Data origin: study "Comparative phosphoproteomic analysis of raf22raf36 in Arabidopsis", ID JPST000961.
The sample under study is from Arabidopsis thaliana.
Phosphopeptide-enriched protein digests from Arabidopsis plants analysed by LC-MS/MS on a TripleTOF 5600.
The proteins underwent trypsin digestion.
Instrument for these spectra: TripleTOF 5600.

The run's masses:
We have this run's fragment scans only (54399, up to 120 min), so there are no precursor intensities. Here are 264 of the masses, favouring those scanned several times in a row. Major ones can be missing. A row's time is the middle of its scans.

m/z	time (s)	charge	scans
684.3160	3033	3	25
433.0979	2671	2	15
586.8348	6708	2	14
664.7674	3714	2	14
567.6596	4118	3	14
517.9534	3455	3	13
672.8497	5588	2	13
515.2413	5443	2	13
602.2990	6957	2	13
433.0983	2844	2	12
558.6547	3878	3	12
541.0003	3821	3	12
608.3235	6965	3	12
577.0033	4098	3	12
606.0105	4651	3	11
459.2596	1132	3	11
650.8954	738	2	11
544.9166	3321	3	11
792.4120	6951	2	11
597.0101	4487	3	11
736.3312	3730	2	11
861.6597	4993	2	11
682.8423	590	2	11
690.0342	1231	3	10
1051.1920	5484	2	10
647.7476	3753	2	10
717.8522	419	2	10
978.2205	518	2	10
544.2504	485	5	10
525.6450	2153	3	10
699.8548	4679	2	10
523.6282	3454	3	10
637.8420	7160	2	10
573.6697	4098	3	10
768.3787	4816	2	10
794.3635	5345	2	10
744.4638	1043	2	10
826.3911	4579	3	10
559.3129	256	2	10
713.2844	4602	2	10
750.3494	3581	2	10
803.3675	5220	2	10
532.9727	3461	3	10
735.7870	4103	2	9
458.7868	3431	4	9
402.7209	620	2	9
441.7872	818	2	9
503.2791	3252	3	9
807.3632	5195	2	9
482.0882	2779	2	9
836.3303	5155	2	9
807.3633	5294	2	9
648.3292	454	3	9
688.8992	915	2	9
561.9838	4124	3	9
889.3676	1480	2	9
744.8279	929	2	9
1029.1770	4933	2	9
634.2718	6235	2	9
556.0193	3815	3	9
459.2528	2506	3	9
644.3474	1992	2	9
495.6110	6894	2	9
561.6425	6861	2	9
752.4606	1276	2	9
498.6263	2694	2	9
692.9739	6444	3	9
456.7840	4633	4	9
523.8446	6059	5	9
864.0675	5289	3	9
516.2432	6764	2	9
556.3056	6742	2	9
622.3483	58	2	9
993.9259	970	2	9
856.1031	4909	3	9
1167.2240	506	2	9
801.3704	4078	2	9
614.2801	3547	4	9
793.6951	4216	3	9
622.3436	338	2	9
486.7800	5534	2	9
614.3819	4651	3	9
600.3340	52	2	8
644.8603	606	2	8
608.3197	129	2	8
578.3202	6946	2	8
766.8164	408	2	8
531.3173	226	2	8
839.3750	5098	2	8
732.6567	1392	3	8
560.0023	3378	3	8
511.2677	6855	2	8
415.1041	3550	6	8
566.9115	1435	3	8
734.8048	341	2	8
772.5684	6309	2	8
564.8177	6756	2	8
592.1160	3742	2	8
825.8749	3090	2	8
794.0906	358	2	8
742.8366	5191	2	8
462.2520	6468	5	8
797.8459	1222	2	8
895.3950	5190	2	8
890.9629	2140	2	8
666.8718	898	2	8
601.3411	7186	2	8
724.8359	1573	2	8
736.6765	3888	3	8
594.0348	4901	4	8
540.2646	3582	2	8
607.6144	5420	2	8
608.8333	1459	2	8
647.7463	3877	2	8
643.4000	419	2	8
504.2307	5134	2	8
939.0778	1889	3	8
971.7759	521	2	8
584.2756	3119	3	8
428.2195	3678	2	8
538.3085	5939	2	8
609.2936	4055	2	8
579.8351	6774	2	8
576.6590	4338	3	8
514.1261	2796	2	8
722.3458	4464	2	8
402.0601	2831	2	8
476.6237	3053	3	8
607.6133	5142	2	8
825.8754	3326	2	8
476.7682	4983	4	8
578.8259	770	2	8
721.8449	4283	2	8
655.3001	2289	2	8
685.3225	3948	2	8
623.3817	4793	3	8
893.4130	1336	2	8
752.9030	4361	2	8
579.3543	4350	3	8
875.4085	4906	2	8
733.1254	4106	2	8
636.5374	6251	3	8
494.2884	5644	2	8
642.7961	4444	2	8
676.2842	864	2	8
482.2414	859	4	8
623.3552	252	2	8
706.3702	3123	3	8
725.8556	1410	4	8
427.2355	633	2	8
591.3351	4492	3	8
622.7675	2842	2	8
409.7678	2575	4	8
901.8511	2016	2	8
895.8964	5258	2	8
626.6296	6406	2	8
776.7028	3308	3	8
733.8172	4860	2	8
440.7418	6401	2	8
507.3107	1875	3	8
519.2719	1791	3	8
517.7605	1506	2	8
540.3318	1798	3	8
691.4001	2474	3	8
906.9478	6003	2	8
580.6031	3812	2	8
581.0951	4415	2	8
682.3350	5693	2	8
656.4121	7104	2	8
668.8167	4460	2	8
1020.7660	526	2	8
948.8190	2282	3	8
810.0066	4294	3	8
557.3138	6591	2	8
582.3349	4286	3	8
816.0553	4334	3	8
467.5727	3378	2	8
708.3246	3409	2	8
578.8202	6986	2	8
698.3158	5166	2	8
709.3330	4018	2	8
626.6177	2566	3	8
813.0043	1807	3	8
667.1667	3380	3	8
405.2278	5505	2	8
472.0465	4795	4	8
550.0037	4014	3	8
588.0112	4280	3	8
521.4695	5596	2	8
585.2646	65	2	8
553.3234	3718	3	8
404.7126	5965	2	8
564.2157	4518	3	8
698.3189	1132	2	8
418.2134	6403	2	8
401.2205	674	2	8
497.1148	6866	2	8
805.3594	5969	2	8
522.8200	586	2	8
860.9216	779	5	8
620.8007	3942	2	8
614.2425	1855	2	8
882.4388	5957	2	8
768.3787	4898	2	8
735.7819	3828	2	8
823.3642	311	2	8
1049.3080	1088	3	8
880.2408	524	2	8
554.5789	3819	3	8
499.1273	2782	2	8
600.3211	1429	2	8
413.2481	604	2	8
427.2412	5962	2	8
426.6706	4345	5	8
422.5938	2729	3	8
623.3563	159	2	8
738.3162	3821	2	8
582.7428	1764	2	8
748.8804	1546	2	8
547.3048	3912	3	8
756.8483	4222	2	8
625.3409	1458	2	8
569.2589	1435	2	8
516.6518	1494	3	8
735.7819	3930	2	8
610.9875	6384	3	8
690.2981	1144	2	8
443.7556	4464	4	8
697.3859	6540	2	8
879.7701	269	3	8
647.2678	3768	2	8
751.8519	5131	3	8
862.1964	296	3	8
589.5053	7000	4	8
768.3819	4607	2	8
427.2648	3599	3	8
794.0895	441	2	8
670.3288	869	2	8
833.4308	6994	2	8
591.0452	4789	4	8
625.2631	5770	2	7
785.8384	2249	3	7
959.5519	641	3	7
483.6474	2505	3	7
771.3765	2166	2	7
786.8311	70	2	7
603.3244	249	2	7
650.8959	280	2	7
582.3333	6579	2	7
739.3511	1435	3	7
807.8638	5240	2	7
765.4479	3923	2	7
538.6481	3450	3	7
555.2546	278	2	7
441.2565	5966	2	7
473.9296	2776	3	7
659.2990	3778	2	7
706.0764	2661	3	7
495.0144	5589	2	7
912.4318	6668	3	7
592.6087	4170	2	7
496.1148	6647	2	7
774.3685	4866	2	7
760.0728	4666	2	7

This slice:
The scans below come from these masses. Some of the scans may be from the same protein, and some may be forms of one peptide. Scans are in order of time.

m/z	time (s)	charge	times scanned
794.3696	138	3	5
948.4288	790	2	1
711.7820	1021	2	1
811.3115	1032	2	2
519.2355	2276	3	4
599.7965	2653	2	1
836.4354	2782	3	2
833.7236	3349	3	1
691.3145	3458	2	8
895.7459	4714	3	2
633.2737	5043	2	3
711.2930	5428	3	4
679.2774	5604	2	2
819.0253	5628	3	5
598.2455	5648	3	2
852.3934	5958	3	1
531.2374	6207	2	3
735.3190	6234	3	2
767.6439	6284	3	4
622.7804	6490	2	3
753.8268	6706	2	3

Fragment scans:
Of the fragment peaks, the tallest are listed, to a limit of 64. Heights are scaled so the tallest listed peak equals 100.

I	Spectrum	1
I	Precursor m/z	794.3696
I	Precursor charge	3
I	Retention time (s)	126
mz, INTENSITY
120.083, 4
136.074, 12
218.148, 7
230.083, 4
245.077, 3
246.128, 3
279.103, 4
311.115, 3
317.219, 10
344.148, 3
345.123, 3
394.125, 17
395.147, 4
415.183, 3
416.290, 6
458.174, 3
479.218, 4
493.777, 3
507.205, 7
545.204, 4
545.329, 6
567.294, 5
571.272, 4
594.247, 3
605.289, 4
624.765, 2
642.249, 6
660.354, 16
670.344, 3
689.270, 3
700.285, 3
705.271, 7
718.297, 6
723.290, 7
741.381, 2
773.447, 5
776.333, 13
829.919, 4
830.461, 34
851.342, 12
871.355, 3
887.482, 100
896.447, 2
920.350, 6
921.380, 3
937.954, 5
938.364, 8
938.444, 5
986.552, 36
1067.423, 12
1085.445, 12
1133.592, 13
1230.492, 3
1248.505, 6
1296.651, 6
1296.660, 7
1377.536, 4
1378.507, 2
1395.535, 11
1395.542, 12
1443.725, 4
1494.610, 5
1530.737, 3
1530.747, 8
Labelled peaks:
120.083,imm(F)
136.074,imm(Y)
218.148,y2
245.077,DE internal
279.103,b2
317.219,y3
344.148,DDL internal
394.125,b3
415.183,GIDE internal
416.290,y4
458.174,FYM(+15.99) internal
493.777,y10++
507.205,b4
545.204,SFYM(+15.99) internal
545.329,y5
567.294,y11++
594.247,b5
660.354,y6
705.271,b6-H2O
723.290,b6
773.447,y7
829.919,y15++
830.461,y8
851.342,b7
887.482,y9
920.350,b8-H2O
937.954,y17++
938.364,b8
986.552,y10
1067.423,b9-H2O
1085.445,b9
1133.592,y11
1230.492,b10-H2O
1248.505,b10
1296.651,y12
1377.536,b11-H2O
1378.507,b11-NH3
1395.542,b11
1443.725,y13
1494.610,b12
1530.747,y14
Proposed sequence: YDDLSEQSFYM(+15.99)VGGIDEVVAK
Confidence: confident, 99%
Protein: ATP synthase subunit beta-1, mitochondrial (At5g08670, P83483) (or a close relative)

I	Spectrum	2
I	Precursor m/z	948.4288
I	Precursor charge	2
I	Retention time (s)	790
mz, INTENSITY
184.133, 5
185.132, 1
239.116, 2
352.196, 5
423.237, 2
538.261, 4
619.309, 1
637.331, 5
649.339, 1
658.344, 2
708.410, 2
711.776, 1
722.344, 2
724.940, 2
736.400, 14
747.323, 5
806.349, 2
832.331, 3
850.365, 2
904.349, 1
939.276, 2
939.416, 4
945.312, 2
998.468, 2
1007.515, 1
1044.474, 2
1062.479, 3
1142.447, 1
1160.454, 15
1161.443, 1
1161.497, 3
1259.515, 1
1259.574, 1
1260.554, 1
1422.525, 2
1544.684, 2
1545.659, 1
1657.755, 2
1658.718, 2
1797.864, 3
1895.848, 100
Labelled peaks:
239.116,b2
352.196,b3
423.237,b4
538.261,b5
619.309,b6-H2O
637.331,b6
658.344,y6-CH4SO
708.410,a7
722.344,y6
736.400,b7
939.416,precursor-H2O++
1007.515,b10
1062.479,y10-H3PO4
1142.447,y10-H2O
1160.454,y10
1259.515,y11
1544.684,y14
1657.755,y15
1895.848,precursor
Proposed sequence: THLADVVPSSS(+79.97)PTTM(+15.99)EK
Confidence: probable, 95%
Protein: Chromatin structure-remodeling complex protein SYD (SYD, F4IHS2)

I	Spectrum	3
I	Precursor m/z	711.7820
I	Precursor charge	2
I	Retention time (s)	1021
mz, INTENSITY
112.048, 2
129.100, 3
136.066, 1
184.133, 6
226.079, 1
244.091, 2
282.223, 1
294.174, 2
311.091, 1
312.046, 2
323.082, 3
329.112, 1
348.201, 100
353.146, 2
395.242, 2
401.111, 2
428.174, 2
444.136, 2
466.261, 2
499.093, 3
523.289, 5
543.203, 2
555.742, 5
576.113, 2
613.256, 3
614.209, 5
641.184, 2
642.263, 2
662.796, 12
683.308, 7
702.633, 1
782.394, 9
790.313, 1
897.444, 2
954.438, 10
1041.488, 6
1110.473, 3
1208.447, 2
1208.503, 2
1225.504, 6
Labelled peaks:
428.174,b5-H3PO4
466.261,y4
523.289,y5
543.203,b6-H3PO4
555.742,y11-H3PO4++
613.256,y12-H3PO4++
641.184,b6
642.263,b7-H3PO4
662.796,precursor-H3PO4++
683.308,y6
782.394,y7
954.438,y9
1041.488,y10
1110.473,y11-H3PO4
1208.447,y11
1225.504,y12-H3PO4
Proposed sequence: VDS(+79.97)SGDVC(+57.02)GATFK
Confidence: likely, 80%
Next best: VDSS(+79.97)GDVC(+57.02)GATFK [unlikely, 15%]
The site of the modification is ambiguous.
Protein: DUF3700 domain-containing protein (At5g43830, A0A178U6D3)

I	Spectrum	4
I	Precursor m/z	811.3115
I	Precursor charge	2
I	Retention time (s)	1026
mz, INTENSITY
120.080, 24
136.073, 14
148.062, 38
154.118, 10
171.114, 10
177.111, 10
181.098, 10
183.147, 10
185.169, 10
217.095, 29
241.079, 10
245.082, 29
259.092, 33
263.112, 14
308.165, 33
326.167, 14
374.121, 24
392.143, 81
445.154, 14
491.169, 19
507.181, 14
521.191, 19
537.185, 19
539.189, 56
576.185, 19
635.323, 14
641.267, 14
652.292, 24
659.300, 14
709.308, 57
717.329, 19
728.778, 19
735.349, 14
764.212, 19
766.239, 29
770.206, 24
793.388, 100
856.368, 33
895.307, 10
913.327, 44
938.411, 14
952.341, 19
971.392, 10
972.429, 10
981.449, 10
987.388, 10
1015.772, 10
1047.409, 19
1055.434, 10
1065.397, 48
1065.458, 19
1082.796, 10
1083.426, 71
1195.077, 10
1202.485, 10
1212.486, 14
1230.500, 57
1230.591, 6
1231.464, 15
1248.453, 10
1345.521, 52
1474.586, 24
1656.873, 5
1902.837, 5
Labelled peaks:
120.080,imm(F)
136.073,imm(Y)
148.062,y1
171.114,GL internal
241.079,b2-H2O
259.092,b2
374.121,b3
392.143,FDE internal
521.191,y4-H2O
537.185,b4
539.189,y4
576.185,b5-H2O
652.292,y5
709.308,y6
766.239,b7
856.368,y7
895.307,b8-H2O
913.327,b8
952.341,b9-H2O
971.392,y8
1055.434,a10
1065.397,b10-H2O
1083.426,b10
1212.486,b11-H2O
1230.500,b11
1345.521,b12
1474.586,b13
Proposed sequence: EEDYGGDFGLFDEE
Confidence: confident, 99%
Protein: Large ribosomal subunit protein uL10y (RPP0B, Q42112)

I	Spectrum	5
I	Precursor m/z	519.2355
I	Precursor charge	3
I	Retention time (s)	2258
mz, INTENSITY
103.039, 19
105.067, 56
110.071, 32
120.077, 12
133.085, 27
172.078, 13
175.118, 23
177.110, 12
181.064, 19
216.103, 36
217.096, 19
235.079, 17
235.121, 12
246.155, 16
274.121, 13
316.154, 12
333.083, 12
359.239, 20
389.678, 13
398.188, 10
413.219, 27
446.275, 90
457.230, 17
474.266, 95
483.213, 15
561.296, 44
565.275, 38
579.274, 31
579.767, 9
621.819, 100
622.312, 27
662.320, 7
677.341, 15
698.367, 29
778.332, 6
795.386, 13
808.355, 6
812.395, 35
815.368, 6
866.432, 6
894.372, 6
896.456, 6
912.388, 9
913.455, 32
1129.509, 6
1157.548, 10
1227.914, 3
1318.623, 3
Labelled peaks:
110.071,imm(H)
175.118,y1
246.155,y2
359.239,y3
398.188,y7-NH3++
446.275,y4
457.230,y8++
561.296,y5
565.275,y10-H3PO4++
621.819,y11-H3PO4++
698.367,y6
795.386,y7-NH3
812.395,y7
913.455,y8
Proposed sequence: SQLS(+79.97)FTNHDSLAR
Confidence: probable, 95%
Protein: Transcription factor bHLH128 (BHLH128, Q8H102)

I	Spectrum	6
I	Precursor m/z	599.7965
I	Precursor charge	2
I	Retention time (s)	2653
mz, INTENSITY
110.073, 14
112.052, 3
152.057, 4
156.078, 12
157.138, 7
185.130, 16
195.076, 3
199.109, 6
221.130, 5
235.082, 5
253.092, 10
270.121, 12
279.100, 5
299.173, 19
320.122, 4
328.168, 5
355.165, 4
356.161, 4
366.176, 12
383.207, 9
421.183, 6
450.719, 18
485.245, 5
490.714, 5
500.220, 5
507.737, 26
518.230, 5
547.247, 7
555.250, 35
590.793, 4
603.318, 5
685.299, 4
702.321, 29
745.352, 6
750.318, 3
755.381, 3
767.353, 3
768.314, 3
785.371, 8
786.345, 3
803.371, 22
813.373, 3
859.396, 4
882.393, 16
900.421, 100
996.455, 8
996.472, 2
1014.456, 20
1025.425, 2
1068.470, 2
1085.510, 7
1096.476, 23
Labelled peaks:
110.073,imm(H)
156.078,y1
185.130,b2
199.109,PT internal
253.092,y2-NH3
270.121,y2
299.173,b3
366.176,y3-NH3
383.207,y3
450.719,y8++
507.737,y9++
518.230,PTFGD internal
555.250,y5
590.793,precursor-H2O++
685.299,y6-NH3
702.321,y6
785.371,y7-H2O
786.345,y7-NH3
803.371,y7
882.393,y8-H2O
900.421,y8
996.455,y9-H2O
1014.456,y9
1068.470,y10-NH3
1085.510,y10
Proposed sequence: LANPTFGDLNH
Confidence: confident, 99%
Protein: Tubulin beta-4 chain (TUBB4, P24636) (or a close relative)

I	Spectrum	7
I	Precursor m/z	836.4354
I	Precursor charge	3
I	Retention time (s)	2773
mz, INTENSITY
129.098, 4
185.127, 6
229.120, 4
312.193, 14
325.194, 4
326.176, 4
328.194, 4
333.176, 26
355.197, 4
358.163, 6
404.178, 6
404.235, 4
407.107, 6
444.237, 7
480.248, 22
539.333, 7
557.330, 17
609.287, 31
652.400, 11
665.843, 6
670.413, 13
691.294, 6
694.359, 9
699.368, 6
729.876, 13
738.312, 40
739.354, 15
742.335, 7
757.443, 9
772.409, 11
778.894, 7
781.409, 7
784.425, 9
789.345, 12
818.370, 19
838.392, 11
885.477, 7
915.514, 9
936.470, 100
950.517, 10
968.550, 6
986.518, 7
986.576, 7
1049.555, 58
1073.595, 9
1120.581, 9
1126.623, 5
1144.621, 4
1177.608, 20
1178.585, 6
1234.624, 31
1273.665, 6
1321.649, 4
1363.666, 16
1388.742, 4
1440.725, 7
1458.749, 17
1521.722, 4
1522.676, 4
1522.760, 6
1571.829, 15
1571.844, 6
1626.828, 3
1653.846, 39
Labelled peaks:
185.127,b2
229.120,VE internal
333.176,y3
358.163,VEE internal
480.248,y4
557.330,b6
609.287,y5
652.400,b7-H2O
670.413,b7
757.443,b8
915.514,b10
936.470,y8
968.550,b11-H2O
1049.555,y9
1073.595,b12
1120.581,y10
1126.623,b13-H2O
1144.621,b13
1177.608,y11
1234.624,y12
1273.665,b14
1363.666,y13
1440.725,b17-H2O
1458.749,b17
1521.722,y15
1571.829,b18
Proposed sequence: LAISTALSSAASAEGGAIVVEEFGEK
Confidence: confident, 99%
Protein: Large ribosomal subunit protein uL4c (RPL4, O50061)

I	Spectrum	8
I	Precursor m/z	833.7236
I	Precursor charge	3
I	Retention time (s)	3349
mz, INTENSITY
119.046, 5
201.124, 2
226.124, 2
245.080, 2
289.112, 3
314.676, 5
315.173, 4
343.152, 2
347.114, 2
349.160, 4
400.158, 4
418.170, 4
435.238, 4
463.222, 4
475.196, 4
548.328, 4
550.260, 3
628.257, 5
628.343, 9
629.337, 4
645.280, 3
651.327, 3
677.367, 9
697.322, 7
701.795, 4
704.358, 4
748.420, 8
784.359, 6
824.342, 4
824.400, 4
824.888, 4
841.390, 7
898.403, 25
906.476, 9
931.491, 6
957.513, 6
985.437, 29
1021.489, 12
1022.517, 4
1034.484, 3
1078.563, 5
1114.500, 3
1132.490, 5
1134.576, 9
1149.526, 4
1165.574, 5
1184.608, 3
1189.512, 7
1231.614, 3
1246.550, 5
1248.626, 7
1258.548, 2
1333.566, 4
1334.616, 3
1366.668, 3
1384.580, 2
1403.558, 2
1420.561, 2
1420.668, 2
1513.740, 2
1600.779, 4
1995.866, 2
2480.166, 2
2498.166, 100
Labelled peaks: no ion series assigned
Proposed sequence: no reliable match

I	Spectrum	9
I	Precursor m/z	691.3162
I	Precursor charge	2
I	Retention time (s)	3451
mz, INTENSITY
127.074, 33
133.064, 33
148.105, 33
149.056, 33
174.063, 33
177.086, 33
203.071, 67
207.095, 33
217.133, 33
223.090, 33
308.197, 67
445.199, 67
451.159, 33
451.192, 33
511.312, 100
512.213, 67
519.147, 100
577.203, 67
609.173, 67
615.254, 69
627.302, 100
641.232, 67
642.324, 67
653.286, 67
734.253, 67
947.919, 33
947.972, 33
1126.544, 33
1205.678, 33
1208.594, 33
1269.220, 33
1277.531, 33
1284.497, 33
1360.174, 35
Labelled peaks: no ion series assigned
Proposed sequence: unknown

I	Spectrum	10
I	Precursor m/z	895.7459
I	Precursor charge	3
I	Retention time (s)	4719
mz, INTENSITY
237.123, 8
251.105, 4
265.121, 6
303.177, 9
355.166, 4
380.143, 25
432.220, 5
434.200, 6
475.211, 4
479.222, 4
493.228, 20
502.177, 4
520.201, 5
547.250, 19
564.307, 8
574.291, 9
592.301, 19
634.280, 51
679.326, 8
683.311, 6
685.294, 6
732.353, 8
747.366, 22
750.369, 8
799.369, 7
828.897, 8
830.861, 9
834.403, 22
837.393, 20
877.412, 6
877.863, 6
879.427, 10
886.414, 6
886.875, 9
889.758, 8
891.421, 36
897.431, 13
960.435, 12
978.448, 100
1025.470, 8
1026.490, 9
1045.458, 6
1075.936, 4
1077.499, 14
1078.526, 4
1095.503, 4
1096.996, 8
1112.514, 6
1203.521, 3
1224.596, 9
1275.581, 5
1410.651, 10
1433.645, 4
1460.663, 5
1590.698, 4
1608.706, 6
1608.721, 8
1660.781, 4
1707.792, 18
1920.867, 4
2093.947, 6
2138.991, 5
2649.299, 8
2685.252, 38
Labelled peaks:
237.123,a2
265.121,b2
303.177,y2
380.143,b3
432.220,y3
475.211,b4-H2O
493.228,b4
547.250,y4
574.291,b5-H2O
592.301,b5
634.280,y5
679.326,b6
732.353,b7-H2O
747.366,y6
750.369,b7
830.861,y15++
834.403,y7
879.427,b8-H2O
889.758,precursor-H2O+++
891.421,y8
897.431,b8
960.435,y9-H2O
978.448,y9
1077.499,y10
1095.503,b10-NH3
1096.996,y20++
1112.514,b10
1224.596,y11
1275.581,b11
1410.651,y13
1590.698,b14-H2O
1608.721,b14
1707.792,b15
1920.867,b18-H2O
2093.947,y19
2138.991,b20
Proposed sequence: TYDIVSAFQSYGEFVSGSISDEQR
Confidence: confident, 99%
Protein: Dihydroxy-acid dehydratase, chloroplastic (DHAD, Q9LIR4)

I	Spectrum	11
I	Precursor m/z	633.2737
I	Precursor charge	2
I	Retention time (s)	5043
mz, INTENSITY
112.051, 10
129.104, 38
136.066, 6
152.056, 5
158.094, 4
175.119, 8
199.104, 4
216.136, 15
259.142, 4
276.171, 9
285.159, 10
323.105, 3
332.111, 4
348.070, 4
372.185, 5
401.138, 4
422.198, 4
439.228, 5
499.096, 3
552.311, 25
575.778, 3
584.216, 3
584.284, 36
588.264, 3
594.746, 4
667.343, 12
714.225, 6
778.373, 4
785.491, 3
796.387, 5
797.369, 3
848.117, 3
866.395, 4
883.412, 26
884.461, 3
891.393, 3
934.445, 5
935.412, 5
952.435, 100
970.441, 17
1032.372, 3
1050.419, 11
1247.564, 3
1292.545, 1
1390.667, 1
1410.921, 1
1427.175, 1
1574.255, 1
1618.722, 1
Labelled peaks:
158.094,y1-NH3
175.119,y1
216.136,b2
259.142,y2-NH3
276.171,y2
285.159,b3-H3PO4
332.111,SED internal
372.185,b4-H3PO4
422.198,y3-NH3
439.228,y3
552.311,y4
584.284,precursor-H3PO4++
667.343,y5
714.225,b6
778.373,y6-H2O
796.387,y6
866.395,y7-NH3
883.412,y7
952.435,y8-H3PO4
1050.419,y8
Proposed sequence: SKS(+79.97)SEDIYTR
Confidence: confident, 98%
Protein: Probable ADP-ribosylation factor GTPase-activating protein AGD6 (AGD6, Q9M354)

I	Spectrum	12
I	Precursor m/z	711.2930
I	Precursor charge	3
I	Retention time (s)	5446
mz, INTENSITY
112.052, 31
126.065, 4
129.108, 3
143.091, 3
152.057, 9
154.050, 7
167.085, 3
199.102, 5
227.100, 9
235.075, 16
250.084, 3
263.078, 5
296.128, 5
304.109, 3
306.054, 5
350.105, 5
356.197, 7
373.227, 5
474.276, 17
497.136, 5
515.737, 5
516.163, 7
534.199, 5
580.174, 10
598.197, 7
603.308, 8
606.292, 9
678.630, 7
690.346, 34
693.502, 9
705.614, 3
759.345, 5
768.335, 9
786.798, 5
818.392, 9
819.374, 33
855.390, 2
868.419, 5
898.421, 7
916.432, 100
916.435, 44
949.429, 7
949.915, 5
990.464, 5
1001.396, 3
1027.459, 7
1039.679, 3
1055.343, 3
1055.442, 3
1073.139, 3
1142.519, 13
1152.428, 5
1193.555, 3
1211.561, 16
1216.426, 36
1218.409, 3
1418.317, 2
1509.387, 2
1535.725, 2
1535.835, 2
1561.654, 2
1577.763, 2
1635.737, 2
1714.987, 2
Labelled peaks:
235.075,b2
350.105,b3
356.197,y3-NH3
373.227,y3
474.276,y4
497.136,b4
580.174,b5-H2O
603.308,y5
606.292,y11-H3PO4++
678.630,precursor-H3PO4+++
690.346,y6
705.614,precursor-NH3+++
819.374,y7
898.421,y8-H2O
916.435,y8
1027.459,y9-H2O
1142.519,y10
1152.428,b10-CH4SO
1211.561,y11-H3PO4
1216.426,b10
1635.737,y14
Proposed sequence: SM(+15.99)DM(+15.99)TPKS(+79.97)PEPESETPTR
Confidence: probable, 90%
Next best: SM(+15.99)DM(+15.99)T(+79.97)PKSPEPESETPTR [unlikely, 10%]
The site of the modification is ambiguous.
Protein: Zinc-finger homeodomain protein 9 (ZHD9, Q9LHF0)

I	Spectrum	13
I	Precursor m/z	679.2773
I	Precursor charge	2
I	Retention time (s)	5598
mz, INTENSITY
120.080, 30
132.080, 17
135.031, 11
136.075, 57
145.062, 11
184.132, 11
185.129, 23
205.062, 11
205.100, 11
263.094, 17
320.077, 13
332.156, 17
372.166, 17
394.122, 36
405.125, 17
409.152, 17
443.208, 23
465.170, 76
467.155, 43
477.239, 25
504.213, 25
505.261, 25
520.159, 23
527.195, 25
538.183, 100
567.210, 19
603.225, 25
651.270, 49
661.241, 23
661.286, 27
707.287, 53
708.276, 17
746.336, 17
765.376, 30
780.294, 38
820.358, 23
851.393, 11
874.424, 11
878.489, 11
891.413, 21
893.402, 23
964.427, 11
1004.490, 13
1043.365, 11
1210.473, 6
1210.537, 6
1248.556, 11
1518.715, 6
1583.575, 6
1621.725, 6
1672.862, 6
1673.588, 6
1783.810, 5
Labelled peaks:
136.075,imm(Y)
185.129,AL internal
205.062,M(+15.99)G internal
394.122,b3
465.170,b4
538.183,y5
651.270,y6
707.287,b6
780.294,y7
820.358,b7
891.413,b8
893.402,y8
964.427,y9
1210.473,b11
Proposed sequence: DDYALELAM(+15.99)GDE
Confidence: confident, 99%
Protein: Ferredoxin C 2, chloroplastic (FDC2, Q9C7Y4)

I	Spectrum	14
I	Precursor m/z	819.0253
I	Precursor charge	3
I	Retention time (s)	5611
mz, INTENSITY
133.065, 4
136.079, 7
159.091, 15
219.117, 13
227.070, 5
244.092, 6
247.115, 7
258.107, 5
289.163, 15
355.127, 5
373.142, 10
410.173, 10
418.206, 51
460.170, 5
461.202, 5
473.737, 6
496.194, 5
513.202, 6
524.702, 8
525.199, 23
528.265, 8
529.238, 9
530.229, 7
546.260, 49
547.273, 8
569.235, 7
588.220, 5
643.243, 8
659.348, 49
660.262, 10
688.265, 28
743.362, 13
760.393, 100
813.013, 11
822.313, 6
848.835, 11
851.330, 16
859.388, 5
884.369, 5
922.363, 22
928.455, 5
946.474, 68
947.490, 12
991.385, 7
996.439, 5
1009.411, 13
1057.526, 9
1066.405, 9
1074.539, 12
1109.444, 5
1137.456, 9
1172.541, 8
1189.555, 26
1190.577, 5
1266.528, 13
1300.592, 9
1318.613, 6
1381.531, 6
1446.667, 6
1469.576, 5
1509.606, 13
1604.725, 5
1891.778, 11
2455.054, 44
Labelled peaks:
159.091,imm(W)
219.117,a2
244.092,DQ internal
247.115,b2
258.107,QE internal
289.163,y2
410.173,b3
418.206,y3
461.202,b4-CH4SO
473.737,y7++
513.202,DYYA internal
525.199,b4
529.238,y4-NH3
546.260,y4
659.348,y5
688.265,b5
743.362,y6-NH3
760.393,y6
813.013,precursor-H2O+++
851.330,b6
922.363,b7
928.455,y7-H2O
946.474,y7
991.385,b8-H2O
1009.411,b8
1057.526,y8-NH3
1066.405,b9
1074.539,y8
1137.456,b10
1172.541,y9-NH3
1189.555,y9
1300.592,y10-H2O
1318.613,y10
1381.531,b12
1446.667,y12
1509.606,b13
1604.725,y14
1891.778,b16-H2O
2455.054,precursor
Proposed sequence: M(+15.99)VYDYYASGAEDQWTLQENR
Confidence: confident, 99%
Protein: Glycolate oxidase 1 (GLO1, Q9LRR9) (or a close relative)

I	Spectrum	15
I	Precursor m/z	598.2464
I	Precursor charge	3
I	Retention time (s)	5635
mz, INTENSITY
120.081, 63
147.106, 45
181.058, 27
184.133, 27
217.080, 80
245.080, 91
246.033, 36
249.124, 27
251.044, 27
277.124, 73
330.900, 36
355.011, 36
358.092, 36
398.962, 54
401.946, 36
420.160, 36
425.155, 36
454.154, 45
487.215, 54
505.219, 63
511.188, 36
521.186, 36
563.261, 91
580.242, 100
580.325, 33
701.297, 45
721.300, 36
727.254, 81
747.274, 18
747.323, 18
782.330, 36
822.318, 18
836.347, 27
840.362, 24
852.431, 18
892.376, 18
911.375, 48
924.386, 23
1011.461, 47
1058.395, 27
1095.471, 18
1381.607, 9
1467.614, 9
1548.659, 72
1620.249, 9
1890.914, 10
Labelled peaks:
120.081,imm(F)
217.080,a2
245.080,b2
521.186,b4
580.242,y8++
701.297,y10++
727.254,y4
822.318,y5-H2O
911.375,y6
1058.395,y7
1548.659,y11
Proposed sequence: DEFELTM(+15.99)ALSGC(+305.07)R
Confidence: probable, 85%
Next best: none of these [unlikely, 15%]
Protein: Glycolate oxidase 1 (GLO1, Q9LRR9) (or a close relative)

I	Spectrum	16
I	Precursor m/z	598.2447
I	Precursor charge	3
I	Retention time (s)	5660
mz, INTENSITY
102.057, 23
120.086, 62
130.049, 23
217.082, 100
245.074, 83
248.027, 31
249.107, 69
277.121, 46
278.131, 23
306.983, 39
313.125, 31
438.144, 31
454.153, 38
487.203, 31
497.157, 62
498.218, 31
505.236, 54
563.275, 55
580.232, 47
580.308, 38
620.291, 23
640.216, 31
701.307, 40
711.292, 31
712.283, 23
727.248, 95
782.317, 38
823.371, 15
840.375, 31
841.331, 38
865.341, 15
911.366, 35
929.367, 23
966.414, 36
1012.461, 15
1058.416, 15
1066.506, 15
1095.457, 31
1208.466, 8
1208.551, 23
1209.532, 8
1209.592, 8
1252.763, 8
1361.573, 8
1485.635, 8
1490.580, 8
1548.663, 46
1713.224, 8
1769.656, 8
Same precursor as scan 15 and at about the same time. Recurring here: scan 15's b2, y4, y6, y7, y8++, y10++ and y11.
Labelled peaks:
217.082,a2
245.074,b2
580.232,y8++
640.216,y3
701.307,y10++
727.248,y4
911.366,y6
1058.416,y7
1095.457,y8-CH4SO
1548.663,y11
Proposed sequence: DEFELTM(+15.99)ALSGC(+305.07)R
Confidence: probable, 85%
Next best: none of these [unlikely, 15%]
Protein: Glycolate oxidase 1 (GLO1, Q9LRR9) (or a close relative)

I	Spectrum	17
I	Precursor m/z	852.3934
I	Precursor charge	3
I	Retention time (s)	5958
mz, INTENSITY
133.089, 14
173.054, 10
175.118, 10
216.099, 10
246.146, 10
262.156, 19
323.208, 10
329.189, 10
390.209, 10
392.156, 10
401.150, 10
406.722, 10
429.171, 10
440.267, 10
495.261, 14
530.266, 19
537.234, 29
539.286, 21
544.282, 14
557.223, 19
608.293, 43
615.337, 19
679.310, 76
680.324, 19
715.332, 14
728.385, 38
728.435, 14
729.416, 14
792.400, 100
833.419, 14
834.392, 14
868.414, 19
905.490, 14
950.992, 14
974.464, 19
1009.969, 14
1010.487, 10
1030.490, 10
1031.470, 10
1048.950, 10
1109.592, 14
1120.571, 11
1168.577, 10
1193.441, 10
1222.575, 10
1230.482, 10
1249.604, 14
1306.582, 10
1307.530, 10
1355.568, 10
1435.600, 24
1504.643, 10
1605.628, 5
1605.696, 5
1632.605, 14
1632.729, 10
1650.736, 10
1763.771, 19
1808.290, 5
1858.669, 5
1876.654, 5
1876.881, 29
Labelled peaks:
173.054,b2
175.118,y1
216.099,SQ internal
323.208,PPK internal
390.209,y3
544.282,y5-CH4SO
557.223,b6-H3PO4
608.293,y5
679.310,y6
792.400,y7
905.490,y8
950.992,y17++
974.464,b18++
1009.969,b19++
1120.571,y10
1249.604,y11
1435.600,b13
1504.643,b14-H2O
1763.771,b16
1876.881,b17
Proposed sequence: DGEATT(+79.97)PPKTDIESQILAAM(+15.99)QSR
Confidence: likely, 70%
Next best: DGEAT(+79.97)TPPKTDIESQILAAM(+15.99)QSR [unlikely, 25%]
The site of the modification is ambiguous.
Protein: DNA ligase (At4g08310, Q9SUE9)

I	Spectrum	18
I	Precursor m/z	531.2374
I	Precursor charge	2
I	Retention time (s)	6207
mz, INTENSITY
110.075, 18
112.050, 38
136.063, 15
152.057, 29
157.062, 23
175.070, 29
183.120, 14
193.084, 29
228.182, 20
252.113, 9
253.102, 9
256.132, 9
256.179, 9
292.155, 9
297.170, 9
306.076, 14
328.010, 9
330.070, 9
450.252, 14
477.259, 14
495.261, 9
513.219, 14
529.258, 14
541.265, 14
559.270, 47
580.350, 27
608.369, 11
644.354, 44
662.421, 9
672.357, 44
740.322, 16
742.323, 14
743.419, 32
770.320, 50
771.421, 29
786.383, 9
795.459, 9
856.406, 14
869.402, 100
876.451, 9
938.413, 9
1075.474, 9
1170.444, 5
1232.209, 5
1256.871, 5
Labelled peaks:
175.070,y2-H2O
193.084,y2
228.182,a2
256.179,b2
292.155,y3
559.270,b5-H3PO4
672.357,b6-H3PO4
770.320,b6
771.421,b7-H3PO4
869.402,b7
938.413,b8-H2O
Proposed sequence: RVM(+15.99)S(+79.97)SLVSS
Confidence: possible, 55%
Next best: RVM(+15.99)SS(+79.97)LVSS [possible, 40%]
The site of the modification is ambiguous.
Protein: Uncharacterized protein (AN1_LOCUS11700, A0A654F3Y5)

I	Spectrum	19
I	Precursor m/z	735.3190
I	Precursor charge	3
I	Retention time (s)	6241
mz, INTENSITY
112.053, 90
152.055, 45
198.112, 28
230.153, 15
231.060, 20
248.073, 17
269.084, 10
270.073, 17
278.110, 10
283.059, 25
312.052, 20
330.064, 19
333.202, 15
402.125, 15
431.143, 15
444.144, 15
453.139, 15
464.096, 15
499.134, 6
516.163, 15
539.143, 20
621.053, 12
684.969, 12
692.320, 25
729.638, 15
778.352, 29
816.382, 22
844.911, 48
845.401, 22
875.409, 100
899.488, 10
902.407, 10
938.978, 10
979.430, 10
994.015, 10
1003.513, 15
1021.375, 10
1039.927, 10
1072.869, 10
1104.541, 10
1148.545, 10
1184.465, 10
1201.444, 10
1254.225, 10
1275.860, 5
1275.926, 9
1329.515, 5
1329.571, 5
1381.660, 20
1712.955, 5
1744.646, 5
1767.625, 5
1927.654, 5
Labelled peaks:
231.060,b2
270.073,b3-H2O
402.125,b4
499.134,b5-NH3
516.163,b5
729.638,precursor-NH3+++
778.352,y8
816.382,y16++
875.409,y9
1003.513,y10
1104.541,y11
1201.444,b12
1329.515,b13
1381.660,y14
Proposed sequence: DDGNNGYSGGYTKPSGEGDVSK
Confidence: probable, 90%
Protein: RGG repeats nuclear RNA binding protein A (RGGA, O23523)

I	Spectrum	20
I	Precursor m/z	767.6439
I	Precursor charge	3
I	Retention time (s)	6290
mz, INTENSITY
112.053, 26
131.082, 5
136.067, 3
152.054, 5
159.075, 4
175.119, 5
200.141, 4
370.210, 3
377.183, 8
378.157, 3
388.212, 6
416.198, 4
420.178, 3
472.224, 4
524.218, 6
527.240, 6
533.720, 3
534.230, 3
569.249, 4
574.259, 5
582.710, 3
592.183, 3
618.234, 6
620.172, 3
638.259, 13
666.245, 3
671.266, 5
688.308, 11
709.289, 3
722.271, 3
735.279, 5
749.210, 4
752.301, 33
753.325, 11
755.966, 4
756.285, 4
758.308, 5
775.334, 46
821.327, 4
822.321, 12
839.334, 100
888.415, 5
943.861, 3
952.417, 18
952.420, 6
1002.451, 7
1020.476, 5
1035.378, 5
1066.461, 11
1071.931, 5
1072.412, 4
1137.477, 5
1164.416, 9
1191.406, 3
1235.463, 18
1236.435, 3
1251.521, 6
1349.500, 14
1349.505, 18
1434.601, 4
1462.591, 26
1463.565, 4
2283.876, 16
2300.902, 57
Labelled peaks:
131.082,a2
159.075,b2
175.119,y1
377.183,y3
524.218,y4
527.240,b6-H3PO4
533.720,b11-H3PO4++
569.249,y10++
574.259,y5-CH4SO
582.710,b11++
618.234,b12++
638.259,y5
666.245,b13-H2O++
735.279,y6-NH3
752.301,y6
775.334,y7-CH4SO
821.327,y7-H2O
839.334,y7
888.415,y8-CH4SO
952.417,y8
1035.378,b10
1066.461,y9
1071.931,y19++
1164.416,b11
1235.463,b12
1251.521,b13-H3PO4
1349.500,b13
1434.601,a14
1462.591,b14
2300.902,precursor
Proposed sequence: ASS(+79.97)GIEAHSDEANISNNM(+15.99)SDR
Confidence: possible, 55%
Next best: ASSGIEAHS(+79.97)DEANISNNM(+15.99)SDR [possible, 40%]
The site of the modification is ambiguous.
Protein: Translocase of chloroplast 159, chloroplastic (TOC159, O81283)

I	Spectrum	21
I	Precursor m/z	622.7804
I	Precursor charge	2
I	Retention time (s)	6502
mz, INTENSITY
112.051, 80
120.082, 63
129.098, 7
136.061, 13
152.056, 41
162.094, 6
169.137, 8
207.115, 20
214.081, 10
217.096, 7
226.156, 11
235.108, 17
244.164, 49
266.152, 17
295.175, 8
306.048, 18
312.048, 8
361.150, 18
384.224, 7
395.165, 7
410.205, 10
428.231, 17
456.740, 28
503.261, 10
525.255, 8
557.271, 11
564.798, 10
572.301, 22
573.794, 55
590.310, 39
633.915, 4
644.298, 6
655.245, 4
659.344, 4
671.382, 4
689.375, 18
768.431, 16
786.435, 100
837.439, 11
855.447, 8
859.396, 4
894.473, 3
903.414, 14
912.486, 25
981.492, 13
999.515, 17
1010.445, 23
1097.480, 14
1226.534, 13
Labelled peaks:
120.082,imm(F)
207.115,a2
217.096,b2-H2O
226.156,y2-H2O
235.108,b2
244.164,y2
361.150,b4-H3PO4
384.224,y4-H2O
428.231,y9-H3PO4++
456.740,y10-H3PO4++
557.271,b6-H3PO4
572.301,y6-H2O
573.794,precursor-H3PO4++
590.310,y6
644.298,b7-H3PO4
655.245,b6
689.375,y7
768.431,y8-H2O
786.435,y8
855.447,y9-H3PO4
903.414,b10-H3PO4
912.486,y10-H3PO4
999.515,y11-H3PO4
1010.445,y10
1097.480,y11
Proposed sequence: FSGS(+79.97)PVSTGTPK
Confidence: confident, 99%
Protein: Protein WEAK CHLOROPLAST MOVEMENT UNDER BLUE LIGHT 1 (WEB1, O48724)

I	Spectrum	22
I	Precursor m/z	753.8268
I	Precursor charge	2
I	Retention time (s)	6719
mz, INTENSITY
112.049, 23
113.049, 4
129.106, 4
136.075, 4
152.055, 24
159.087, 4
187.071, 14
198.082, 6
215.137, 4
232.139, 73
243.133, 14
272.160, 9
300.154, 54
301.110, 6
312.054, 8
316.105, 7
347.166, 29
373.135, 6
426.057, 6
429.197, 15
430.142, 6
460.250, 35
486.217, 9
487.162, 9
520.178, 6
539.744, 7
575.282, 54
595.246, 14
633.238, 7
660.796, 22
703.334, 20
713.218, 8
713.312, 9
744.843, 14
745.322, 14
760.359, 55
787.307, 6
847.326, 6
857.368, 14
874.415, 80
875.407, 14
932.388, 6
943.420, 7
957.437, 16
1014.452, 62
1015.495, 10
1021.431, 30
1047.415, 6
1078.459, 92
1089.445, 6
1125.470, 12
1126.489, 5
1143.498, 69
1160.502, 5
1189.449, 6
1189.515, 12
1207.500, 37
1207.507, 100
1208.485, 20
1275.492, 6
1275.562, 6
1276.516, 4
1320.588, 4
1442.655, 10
Labelled peaks:
187.071,b2
215.137,IE-CO internal
232.139,y2
243.133,IE internal
272.160,a3
300.154,b3
347.166,y3
429.197,b4
460.250,y4
486.217,b5
575.282,y5
595.246,y11-H2O++
660.796,y12++
703.334,y6
745.322,precursor-NH3++
760.359,y7
857.368,y8-NH3
874.415,y8
932.388,b9
957.437,y9-CH4SO
1014.452,y10-CH4SO
1021.431,y9
1047.415,b10
1078.459,y10
1143.498,y11-CH4SO
1160.502,b11
1207.500,y11
1275.492,b12
1320.588,y12
Proposed sequence: DAIEGM(+15.99)NGQDLDGR
Confidence: confident, 99%
Protein: Glycine-rich RNA-binding protein 7 (RBG7, Q03250)

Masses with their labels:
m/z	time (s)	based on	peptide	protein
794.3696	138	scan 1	YDDLSEQSFYM(+15.99)VGGIDEVVAK	At5g08670 (or a close relative)
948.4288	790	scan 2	THLADVVPSSS(+79.97)PTTM(+15.99)EK	SYD
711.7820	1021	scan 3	VDS(+79.97)SGDVC(+57.02)GATFK (site uncertain)	DUF3700 domain-containing protein (A0A178U6D3)
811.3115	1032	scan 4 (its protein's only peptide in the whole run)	EEDYGGDFGLFDEE	RPP0B (rests on one peptide)
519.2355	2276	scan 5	SQLS(+79.97)FTNHDSLAR	BHLH128
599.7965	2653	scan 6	LANPTFGDLNH	TUBB4 (or a close relative)
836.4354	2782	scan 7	LAISTALSSAASAEGGAIVVEEFGEK	RPL4
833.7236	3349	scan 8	unknown	-
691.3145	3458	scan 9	unknown	-
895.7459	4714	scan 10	TYDIVSAFQSYGEFVSGSISDEQR	DHAD
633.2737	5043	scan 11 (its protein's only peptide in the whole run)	SKS(+79.97)SEDIYTR	AGD6 (rests on one peptide)
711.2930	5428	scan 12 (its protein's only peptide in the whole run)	SM(+15.99)DM(+15.99)TPKS(+79.97)PEPESETPTR (site uncertain)	ZHD9 (rests on one peptide)
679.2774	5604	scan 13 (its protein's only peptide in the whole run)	DDYALELAM(+15.99)GDE	FDC2 (rests on one peptide)
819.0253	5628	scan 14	M(+15.99)VYDYYASGAEDQWTLQENR	GLO1 (or a close relative)
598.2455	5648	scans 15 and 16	DEFELTM(+15.99)ALSGC(+305.07)R	GLO1 (or a close relative)
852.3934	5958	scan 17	DGEATT(+79.97)PPKTDIESQILAAM(+15.99)QSR (site uncertain)	DNA ligase (Q9SUE9)
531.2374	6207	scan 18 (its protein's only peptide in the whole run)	RVM(+15.99)S(+79.97)SLVSS (site uncertain)	Uncharacterized protein (A0A654F3Y5) (rests on one peptide)
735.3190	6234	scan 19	DDGNNGYSGGYTKPSGEGDVSK	RGGA
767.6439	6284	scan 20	ASS(+79.97)GIEAHSDEANISNNM(+15.99)SDR (site uncertain)	TOC159
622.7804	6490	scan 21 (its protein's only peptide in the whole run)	FSGS(+79.97)PVSTGTPK	WEB1 (rests on one peptide)
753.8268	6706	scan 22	DAIEGM(+15.99)NGQDLDGR	RBG7

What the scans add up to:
- Scans 14, 15 and 16: 2 peptides of Glycolate oxidase 1 (GLO1, Q9LRR9). These scans cover residues 20-39 and 332-344 of its 367 residues. Each could also come from a close relative.